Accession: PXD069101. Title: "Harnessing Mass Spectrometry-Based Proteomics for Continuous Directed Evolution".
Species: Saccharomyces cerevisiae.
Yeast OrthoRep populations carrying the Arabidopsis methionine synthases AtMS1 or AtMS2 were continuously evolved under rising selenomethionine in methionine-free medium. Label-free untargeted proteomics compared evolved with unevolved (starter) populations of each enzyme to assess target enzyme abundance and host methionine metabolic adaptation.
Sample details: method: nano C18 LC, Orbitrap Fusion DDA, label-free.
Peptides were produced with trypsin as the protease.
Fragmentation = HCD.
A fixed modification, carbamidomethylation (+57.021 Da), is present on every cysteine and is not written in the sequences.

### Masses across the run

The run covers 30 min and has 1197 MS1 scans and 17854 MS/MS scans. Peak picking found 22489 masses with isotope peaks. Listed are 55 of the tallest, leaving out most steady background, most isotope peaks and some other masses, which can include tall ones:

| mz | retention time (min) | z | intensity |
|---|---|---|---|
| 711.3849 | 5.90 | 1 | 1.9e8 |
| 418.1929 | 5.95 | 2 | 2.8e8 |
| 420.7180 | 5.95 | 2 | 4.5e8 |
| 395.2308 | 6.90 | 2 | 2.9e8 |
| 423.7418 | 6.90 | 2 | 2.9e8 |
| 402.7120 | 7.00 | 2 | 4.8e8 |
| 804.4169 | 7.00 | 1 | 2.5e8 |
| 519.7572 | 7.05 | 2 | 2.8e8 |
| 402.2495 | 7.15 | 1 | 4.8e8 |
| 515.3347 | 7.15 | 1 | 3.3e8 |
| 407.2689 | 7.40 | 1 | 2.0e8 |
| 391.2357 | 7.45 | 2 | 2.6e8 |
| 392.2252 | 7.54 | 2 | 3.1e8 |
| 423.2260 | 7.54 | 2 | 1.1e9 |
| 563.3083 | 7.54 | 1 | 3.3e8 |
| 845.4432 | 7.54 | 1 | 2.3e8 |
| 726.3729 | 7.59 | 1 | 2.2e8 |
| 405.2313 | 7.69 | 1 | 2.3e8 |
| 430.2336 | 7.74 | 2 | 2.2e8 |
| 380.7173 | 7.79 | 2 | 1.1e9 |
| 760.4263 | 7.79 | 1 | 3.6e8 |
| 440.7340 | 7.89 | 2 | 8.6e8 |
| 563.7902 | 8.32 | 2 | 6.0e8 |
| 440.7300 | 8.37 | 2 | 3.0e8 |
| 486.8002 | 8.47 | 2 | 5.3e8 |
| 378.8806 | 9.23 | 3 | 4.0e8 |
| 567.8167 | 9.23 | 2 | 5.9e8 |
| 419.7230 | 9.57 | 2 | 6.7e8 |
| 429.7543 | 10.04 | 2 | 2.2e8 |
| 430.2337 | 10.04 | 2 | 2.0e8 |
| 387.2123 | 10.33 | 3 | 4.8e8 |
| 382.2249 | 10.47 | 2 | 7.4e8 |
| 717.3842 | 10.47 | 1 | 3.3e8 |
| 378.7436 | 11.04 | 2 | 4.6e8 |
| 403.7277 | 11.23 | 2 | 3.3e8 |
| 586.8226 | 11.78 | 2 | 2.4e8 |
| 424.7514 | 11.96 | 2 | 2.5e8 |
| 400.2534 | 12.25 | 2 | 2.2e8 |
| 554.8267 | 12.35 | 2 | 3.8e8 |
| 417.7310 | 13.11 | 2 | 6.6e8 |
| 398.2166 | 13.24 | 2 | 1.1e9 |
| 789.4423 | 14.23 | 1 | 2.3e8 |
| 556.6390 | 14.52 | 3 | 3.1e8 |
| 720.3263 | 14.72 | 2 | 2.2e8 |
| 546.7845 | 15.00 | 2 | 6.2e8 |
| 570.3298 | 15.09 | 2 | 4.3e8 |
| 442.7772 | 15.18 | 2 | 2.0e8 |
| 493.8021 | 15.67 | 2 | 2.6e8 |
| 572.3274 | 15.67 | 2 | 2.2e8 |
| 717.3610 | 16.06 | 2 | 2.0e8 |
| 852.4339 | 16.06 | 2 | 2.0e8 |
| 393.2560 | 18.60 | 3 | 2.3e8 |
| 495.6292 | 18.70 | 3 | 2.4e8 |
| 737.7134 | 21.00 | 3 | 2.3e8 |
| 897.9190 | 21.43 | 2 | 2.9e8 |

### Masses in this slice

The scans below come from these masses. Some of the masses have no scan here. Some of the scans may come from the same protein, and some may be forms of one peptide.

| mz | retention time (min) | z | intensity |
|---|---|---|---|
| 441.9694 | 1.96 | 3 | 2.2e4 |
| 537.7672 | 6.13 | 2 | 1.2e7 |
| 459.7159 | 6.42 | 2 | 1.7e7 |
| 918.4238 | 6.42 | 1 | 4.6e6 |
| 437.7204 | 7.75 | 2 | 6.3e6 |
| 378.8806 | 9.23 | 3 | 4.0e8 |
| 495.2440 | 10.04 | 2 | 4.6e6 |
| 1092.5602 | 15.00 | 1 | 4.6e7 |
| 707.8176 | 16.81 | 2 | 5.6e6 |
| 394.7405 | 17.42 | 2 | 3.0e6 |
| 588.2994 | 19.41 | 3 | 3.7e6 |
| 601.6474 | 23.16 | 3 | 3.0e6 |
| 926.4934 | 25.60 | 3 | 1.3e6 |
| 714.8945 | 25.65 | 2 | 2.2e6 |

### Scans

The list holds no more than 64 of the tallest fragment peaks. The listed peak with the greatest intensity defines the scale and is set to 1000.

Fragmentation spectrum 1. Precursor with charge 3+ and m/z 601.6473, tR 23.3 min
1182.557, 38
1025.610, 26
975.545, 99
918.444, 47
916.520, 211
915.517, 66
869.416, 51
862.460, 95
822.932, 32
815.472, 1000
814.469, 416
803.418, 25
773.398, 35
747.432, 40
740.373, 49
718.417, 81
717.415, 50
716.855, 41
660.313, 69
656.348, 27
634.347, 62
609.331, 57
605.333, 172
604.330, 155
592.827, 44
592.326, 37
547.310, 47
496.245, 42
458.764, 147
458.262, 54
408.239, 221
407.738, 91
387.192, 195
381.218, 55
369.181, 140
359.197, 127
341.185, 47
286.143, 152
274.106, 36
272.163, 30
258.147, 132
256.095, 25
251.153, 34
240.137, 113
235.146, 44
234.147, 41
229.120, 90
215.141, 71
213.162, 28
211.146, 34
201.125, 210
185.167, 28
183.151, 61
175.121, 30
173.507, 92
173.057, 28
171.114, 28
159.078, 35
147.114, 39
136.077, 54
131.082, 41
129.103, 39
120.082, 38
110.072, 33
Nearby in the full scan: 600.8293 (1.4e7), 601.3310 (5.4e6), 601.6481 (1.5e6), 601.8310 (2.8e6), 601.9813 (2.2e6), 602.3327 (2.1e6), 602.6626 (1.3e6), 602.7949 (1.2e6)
Possible peptides:
1. GTVLLHNAQEMLDFSK (prob. 0.99)
Source protein: T-complex protein 1 subunit theta (CCT8, P47079)
Peak labels: 110.072: imm(H); 120.082: imm(F); 129.103: y1-H2O; 131.082: a2; 147.114: y1; 159.078: b2; 234.147: y2; 240.137: b3-H2O; 258.147: b3; 381.218: y3; 496.245: y4; 609.331: y5; 660.313: y11²⁺; 716.855: y12²⁺; 717.415: b7-H2O; 740.373: y6; 773.398: y13²⁺; 822.932: y14²⁺; 869.416: y7; 1182.557: y10

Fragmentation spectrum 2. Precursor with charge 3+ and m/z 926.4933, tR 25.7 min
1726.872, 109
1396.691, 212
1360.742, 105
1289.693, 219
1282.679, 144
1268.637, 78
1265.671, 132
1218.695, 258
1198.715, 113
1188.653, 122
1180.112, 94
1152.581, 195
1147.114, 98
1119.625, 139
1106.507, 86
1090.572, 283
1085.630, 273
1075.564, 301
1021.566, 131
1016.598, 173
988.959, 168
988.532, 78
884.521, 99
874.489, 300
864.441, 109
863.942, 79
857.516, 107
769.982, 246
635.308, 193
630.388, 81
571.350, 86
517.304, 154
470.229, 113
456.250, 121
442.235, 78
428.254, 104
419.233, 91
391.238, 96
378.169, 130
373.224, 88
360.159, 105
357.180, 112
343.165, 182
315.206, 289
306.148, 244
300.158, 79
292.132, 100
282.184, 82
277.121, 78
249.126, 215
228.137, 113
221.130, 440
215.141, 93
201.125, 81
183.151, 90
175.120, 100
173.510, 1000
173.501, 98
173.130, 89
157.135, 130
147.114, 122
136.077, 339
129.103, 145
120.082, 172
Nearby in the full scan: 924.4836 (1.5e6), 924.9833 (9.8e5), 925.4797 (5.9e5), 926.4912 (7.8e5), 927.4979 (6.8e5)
Possible peptides:
1. TFGIYDKPSDLNNNLDLNLITTPAK (prob. 0.90)
Source protein: Probable oxidoreductase AIM17 (AIM17, P23180)
Peak labels: 120.082: imm(F); 129.103: y1-H2O; 136.077: imm(Y); 147.114: y1; 201.125: y2-NH3; 221.130: a2; 249.126: b2; 300.158: internal-TTP; 306.148: b3; 315.206: y3; 343.165: internal-DLN; 391.238: a4; 419.233: b4; 456.250: internal-NLDL; 517.304: y5; 630.388: y6; 857.516: y8; 1085.630: y10; 1180.112: y21²⁺; 1198.715: y11

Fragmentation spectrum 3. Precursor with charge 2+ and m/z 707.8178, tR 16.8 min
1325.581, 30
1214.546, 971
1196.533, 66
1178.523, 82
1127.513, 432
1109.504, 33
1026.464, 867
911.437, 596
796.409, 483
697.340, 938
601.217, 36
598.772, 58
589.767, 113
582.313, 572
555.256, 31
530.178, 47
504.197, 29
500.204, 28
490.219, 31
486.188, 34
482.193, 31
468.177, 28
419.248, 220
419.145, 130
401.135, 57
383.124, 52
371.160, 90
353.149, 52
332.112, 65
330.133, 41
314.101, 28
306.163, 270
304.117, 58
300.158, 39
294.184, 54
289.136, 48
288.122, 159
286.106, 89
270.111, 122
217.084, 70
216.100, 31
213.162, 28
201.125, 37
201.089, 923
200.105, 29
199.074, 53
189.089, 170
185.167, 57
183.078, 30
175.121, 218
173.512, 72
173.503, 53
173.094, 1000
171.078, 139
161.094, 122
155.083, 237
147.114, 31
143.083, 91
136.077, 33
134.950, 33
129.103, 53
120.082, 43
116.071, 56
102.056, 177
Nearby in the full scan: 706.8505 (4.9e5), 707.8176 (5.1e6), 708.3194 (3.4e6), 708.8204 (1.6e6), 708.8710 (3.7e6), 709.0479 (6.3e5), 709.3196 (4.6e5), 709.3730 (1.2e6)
Possible peptides:
1. AESTDDVDYIMR (prob. 0.99)
Source protein: Carbamoyl phosphate synthase arginine-specific large chain (CPA2, P03965)
Peak labels: 102.056: imm(E); 136.077: imm(Y); 161.094: internal-ST-CO; 171.078: internal-ST-H2O; 173.094: a2; 175.121: y1; 183.078: b2-H2O; 189.089: internal-ST; 199.074: internal-ES-H2O; 201.089: b2; 217.084: internal-ES; 270.111: b3-H2O; 286.106: internal-STD-H2O; 288.122: b3; 289.136: y2-NH3; 304.117: internal-STD; 306.163: y2; 314.101: internal-TDD-H2O; 330.133: internal-DDV; 332.112: internal-TDD; 371.160: b4-H2O; 419.145: internal-STDD; 419.248: y3; 486.188: b5-H2O; 504.197: b5; 555.256: y9-H2O²⁺; 582.313: y4; 598.772: y10-H2O²⁺; 601.217: b6-H2O; 697.340: y5; 796.409: y6; 911.437: y7; 1026.464: y8; 1109.504: y9-H2O; 1127.513: y9; 1196.533: y10-H2O; 1214.546: y10; 1325.581: y11-H2O

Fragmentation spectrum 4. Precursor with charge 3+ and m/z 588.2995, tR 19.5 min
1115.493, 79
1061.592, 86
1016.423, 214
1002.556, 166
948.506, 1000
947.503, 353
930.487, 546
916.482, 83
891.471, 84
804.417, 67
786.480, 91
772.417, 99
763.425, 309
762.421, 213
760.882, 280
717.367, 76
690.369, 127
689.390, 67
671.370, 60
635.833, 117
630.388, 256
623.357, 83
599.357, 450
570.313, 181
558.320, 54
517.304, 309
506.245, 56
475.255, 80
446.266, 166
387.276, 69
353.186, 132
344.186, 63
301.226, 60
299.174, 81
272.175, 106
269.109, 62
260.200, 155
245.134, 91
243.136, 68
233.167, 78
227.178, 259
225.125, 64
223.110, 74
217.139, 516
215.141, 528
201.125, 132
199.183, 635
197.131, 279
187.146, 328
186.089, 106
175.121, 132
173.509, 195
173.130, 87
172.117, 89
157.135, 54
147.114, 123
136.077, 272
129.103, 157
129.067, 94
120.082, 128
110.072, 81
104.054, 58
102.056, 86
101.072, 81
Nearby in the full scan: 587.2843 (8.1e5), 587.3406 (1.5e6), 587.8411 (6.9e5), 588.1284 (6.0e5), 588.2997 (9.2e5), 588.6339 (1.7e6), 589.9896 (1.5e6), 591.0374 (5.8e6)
Possible peptides:
1. EISYMHSEGVLAGELK (prob. 0.99)
Source protein: Glutamine--fructose-6-phosphate aminotransferase [isomerizing] (GFA1, P14742)
Peak labels: 102.056: a1; 104.054: imm(M); 110.072: imm(H); 129.103: y1-H2O; 136.077: imm(Y); 147.114: y1; 215.141: a2; 225.125: b2-H2O; 243.136: b2; 260.200: y2; 446.266: y4; 517.304: y5; 570.313: y11²⁺; 630.388: y6; 635.833: y12²⁺; 717.367: y13²⁺; 760.882: y14²⁺; 786.480: y8; 1002.556: y10; 1016.423: b9-H2O; 1115.493: b10-H2O

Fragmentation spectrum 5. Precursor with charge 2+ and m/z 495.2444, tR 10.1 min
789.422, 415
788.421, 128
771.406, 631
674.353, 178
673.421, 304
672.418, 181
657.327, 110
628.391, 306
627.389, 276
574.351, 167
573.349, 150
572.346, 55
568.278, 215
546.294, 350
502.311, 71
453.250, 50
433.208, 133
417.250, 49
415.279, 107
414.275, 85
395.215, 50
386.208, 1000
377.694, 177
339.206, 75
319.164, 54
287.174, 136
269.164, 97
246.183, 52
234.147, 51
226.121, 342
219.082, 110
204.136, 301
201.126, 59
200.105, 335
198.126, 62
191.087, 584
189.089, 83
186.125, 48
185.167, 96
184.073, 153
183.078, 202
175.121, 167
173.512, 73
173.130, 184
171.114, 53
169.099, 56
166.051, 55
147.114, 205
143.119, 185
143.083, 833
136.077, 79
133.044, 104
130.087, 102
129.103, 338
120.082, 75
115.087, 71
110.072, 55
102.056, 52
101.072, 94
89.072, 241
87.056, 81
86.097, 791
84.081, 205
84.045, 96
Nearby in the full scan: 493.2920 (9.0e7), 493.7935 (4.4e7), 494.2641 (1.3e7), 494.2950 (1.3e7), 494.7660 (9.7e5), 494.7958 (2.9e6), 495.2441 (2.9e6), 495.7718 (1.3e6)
Possible peptides:
1. SMPQLNDGK (prob. 0.99)
Source protein: Histone H1 (HHO1, P53551)
Peak labels: 84.045: imm(Q-NH3); 84.081: imm(K-NH3); 86.097: imm(L/I); 87.056: imm(N); 101.072: imm(Q); 129.103: y1-H2O; 130.087: y1-NH3; 147.114: y1; 186.125: y2-H2O; 191.087: a2; 204.136: y2; 219.082: b2; 319.164: y3; 339.206: internal-PQL; 377.694: y7-NH3²⁺; 386.208: y7²⁺; 433.208: y4; 453.250: internal-PQLN; 546.294: y5; 568.278: internal-PQLND; 657.327: y6-NH3; 674.353: y6; 771.406: y7

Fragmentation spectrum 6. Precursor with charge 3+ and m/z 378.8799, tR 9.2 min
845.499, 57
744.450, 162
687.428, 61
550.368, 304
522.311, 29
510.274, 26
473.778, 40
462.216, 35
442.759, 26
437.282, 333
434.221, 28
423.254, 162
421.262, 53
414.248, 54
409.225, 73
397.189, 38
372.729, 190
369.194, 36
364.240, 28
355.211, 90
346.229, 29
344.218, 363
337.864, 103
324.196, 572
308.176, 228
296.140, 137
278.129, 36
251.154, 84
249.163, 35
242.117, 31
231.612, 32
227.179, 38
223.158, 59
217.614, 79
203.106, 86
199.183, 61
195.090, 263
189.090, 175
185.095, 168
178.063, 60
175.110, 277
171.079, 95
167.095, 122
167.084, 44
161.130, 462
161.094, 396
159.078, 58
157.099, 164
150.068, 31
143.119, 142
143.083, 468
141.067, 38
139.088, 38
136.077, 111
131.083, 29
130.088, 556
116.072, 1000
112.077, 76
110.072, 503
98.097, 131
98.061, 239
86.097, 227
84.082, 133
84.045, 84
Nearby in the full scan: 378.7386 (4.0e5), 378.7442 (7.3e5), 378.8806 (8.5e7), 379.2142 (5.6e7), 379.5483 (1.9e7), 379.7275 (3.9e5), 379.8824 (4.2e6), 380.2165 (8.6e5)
Possible peptides: no reliable match

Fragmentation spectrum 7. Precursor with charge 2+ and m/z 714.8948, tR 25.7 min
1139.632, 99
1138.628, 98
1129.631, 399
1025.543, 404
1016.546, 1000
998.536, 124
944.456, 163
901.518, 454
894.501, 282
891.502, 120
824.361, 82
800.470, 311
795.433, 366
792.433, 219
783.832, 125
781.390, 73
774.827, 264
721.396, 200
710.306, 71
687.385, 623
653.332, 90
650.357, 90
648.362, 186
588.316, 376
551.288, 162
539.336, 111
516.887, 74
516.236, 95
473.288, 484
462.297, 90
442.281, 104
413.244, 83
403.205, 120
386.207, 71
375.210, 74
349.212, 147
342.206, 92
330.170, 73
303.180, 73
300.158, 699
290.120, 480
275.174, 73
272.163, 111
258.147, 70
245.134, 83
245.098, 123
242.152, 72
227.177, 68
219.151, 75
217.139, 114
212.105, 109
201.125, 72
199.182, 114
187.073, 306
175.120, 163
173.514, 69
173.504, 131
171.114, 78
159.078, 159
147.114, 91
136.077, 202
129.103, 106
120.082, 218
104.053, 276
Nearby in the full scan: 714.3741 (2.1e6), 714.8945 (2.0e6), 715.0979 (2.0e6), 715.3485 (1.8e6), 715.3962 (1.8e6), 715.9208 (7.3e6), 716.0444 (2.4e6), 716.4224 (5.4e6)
Possible peptides:
1. GEIIDTLVDGLQR (prob. 0.99)
Source protein: Glutamine--fructose-6-phosphate aminotransferase [isomerizing] (GFA1, P14742)
Peak labels: 159.078: a2; 171.114: internal-GL; 175.120: y1; 187.073: b2; 199.182: internal-II-CO; 227.177: internal-II; 242.152: internal-LQ; 272.163: a3; 300.158: b3; 303.180: y2; 330.170: internal-IDT; 342.206: internal-IID; 413.244: b4; 473.288: y4; 588.316: y5; 687.385: y6; 800.470: y7; 901.518: y8; 998.536: y9-H2O; 1016.546: y9; 1129.631: y10

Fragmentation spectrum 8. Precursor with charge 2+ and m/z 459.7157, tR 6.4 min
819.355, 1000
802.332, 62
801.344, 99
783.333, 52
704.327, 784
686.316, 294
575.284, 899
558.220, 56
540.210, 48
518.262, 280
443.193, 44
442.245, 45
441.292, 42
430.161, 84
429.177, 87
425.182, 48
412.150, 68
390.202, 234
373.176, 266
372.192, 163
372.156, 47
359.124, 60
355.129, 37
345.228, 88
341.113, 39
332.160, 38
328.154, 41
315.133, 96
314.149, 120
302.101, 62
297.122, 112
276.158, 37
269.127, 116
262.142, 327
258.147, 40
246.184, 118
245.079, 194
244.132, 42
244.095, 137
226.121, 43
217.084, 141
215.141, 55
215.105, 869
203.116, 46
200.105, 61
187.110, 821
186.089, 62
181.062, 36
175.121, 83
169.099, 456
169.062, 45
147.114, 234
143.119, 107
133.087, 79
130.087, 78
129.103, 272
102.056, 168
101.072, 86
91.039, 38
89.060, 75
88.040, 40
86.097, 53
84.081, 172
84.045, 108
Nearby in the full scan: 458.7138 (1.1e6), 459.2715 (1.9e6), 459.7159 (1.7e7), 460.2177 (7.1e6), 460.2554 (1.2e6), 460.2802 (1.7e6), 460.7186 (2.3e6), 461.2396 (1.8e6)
Possible peptides:
1. VDEGGAQDK (prob. 0.99)
Source protein: ATP-dependent molecular chaperone HSC82 (HSC82, P15108) (or a close relative)
Peak labels: 84.045: imm(E-H2O); 84.081: imm(K-NH3); 88.040: imm(D); 101.072: imm(Q); 102.056: imm(E); 129.103: y1-H2O; 130.087: y1-NH3; 147.114: y1; 186.089: internal-GGA; 187.110: a2; 200.105: internal-AQ; 215.105: b2; 217.084: internal-DE-CO; 244.095: internal-QD; 244.132: y2-H2O; 245.079: internal-DE; 262.142: y2; 302.101: internal-DEG; 314.149: internal-GGAQ; 315.133: internal-AQD; 359.124: internal-DEGG; 372.156: internal-GAQD; 372.192: y3-H2O; 373.176: y3-NH3; 390.202: y3; 518.262: y5; 575.284: y6; 686.316: y7-H2O; 704.327: y7; 801.344: y8-H2O; 802.332: y8-NH3; 819.355: y8

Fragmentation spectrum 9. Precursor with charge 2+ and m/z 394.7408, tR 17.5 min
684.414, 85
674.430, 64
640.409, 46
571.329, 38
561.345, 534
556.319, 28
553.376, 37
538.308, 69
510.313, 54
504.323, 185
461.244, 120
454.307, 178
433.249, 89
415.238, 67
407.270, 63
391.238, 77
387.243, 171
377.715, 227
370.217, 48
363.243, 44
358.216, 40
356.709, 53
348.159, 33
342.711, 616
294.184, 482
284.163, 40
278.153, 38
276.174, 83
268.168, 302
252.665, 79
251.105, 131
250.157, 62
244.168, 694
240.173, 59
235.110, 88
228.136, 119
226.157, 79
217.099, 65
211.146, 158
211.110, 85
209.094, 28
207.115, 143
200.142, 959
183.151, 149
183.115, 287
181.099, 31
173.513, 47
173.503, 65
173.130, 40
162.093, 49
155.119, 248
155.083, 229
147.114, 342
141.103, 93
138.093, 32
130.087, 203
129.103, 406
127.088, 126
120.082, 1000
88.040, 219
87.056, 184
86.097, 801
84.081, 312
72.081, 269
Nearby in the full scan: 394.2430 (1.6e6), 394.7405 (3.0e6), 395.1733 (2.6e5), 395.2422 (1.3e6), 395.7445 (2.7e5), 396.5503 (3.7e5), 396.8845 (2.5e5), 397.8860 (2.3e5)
Possible peptides:
1. NLGPLFK (prob. 0.99)
Source protein: Glucose-6-phosphate 1-dehydrogenase (ZWF1, P11412)
Peak labels: 84.081: imm(K-NH3); 86.097: imm(L/I); 87.056: a1; 120.082: imm(F); 127.088: internal-GP-CO; 129.103: y1-H2O; 130.087: y1-NH3; 147.114: y1; 155.083: internal-GP; 183.151: internal-PL-CO; 200.142: a2; 211.110: b2-NH3; 211.146: internal-PL; 228.136: b2; 252.665: y4²⁺; 268.168: internal-LGP; 276.174: y2-H2O; 294.184: y2; 358.216: internal-PLF; 407.270: y3; 415.238: internal-GPLF; 504.323: y4; 561.345: y5; 674.430: y6

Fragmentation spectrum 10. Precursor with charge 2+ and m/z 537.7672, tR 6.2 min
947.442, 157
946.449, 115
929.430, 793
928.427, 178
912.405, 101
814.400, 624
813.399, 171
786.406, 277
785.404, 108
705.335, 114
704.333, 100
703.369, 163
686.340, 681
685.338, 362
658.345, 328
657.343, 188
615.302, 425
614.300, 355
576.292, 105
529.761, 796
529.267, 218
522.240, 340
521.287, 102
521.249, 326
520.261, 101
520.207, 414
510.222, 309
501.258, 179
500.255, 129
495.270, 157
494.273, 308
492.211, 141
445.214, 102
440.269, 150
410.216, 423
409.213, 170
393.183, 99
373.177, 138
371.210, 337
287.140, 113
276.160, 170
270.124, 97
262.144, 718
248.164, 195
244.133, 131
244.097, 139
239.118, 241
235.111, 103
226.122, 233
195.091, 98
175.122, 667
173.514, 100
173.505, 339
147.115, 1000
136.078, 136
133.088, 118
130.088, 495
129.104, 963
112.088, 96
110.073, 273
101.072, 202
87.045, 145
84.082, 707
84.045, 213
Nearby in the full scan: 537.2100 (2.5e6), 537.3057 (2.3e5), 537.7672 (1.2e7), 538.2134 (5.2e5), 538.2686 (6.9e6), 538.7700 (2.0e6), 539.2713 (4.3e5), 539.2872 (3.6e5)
Relative to scan 8, the neutral mass is about 156.10 Da heavier. The peaks in common include that scan's y1, y2 and y7. Shifted by that mass: that scan's b2 to 371.210 (b3 here).
Possible peptides:
1. RVDEGGAQDK (prob. 0.99)
Source protein: ATP-dependent molecular chaperone HSC82 (HSC82, P15108) (or a close relative)
Peak labels: 84.045: imm(E-H2O); 84.082: imm(K-NH3); 101.072: imm(Q); 112.088: imm(R-NH3); 129.104: y1-H2O; 130.088: y1-NH3; 147.115: y1; 244.097: internal-EGG; 244.133: y2-H2O; 262.144: y2; 371.210: b3; 373.177: y3-NH3; 500.255: b4; 614.300: b6; 657.343: a7; 685.338: b7; 704.333: y7; 785.404: a8; 813.399: b8; 928.427: b9

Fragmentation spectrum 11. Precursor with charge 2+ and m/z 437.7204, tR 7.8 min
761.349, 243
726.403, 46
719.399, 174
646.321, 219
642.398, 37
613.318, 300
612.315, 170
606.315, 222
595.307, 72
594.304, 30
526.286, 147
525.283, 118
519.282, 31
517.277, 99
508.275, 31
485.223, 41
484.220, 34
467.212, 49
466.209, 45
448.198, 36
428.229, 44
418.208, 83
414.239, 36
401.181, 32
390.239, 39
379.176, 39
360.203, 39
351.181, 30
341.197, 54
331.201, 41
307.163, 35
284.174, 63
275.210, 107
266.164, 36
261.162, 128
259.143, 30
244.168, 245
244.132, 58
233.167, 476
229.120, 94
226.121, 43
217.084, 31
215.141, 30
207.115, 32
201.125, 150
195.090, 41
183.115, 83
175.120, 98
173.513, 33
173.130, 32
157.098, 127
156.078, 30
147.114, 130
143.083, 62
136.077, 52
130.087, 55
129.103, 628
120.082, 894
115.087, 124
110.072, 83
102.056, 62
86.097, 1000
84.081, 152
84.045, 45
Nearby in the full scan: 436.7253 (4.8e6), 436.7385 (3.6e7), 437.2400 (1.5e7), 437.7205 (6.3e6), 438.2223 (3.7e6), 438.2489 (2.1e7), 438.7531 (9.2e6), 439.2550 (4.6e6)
Possible peptides:
1. LDEVNER (prob. 0.80)
2. anything else (prob. 0.20)
Source protein: ATP-dependent molecular chaperone HSC82 (HSC82, P15108) (or a close relative), if the peptide is right
Peak labels: 84.045: imm(E-H2O); 86.097: imm(L/I); 102.056: imm(E); 175.120: y1; 201.125: a2; 229.120: b2; 259.143: y4²⁺; 401.181: y3-NH3; 418.208: y3; 517.277: y4; 646.321: y5; 761.349: y6

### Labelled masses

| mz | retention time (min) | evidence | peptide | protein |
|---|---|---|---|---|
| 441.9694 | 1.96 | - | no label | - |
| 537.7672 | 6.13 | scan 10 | RVDEGGAQDK | HSC82 (or a close relative) |
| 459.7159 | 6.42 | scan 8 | VDEGGAQDK | HSC82 (or a close relative) |
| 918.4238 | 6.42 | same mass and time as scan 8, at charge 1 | VDEGGAQDK | HSC82 (or a close relative) |
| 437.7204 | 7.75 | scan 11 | LDEVNER (uncertain) | HSC82 (or a close relative), if the peptide is right |
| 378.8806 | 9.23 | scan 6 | no label | - |
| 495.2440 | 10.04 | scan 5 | SMPQLNDGK | HHO1 |
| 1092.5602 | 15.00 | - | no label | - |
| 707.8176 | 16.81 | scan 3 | AESTDDVDYIMR | CPA2 |
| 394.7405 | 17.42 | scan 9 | NLGPLFK | ZWF1 |
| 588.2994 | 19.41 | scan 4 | EISYMHSEGVLAGELK | GFA1 |
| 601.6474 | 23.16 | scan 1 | GTVLLHNAQEMLDFSK | CCT8 |
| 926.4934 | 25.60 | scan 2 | TFGIYDKPSDLNNNLDLNLITTPAK | AIM17 |
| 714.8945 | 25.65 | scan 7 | GEIIDTLVDGLQR | GFA1 |

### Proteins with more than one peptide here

- Scans 4 and 7: 2 peptides of Glutamine--fructose-6-phosphate aminotransferase [isomerizing] (GFA1, P14742). These scans cover residues 17-29 and 593-608 of its 717 residues.
- Scans 8 and 10: 2 peptides of ATP-dependent molecular chaperone HSC82 (HSC82, P15108). These scans cover residues 624-633 of its 705 residues. Each could also come from a close relative. Scan 11 may belong here too.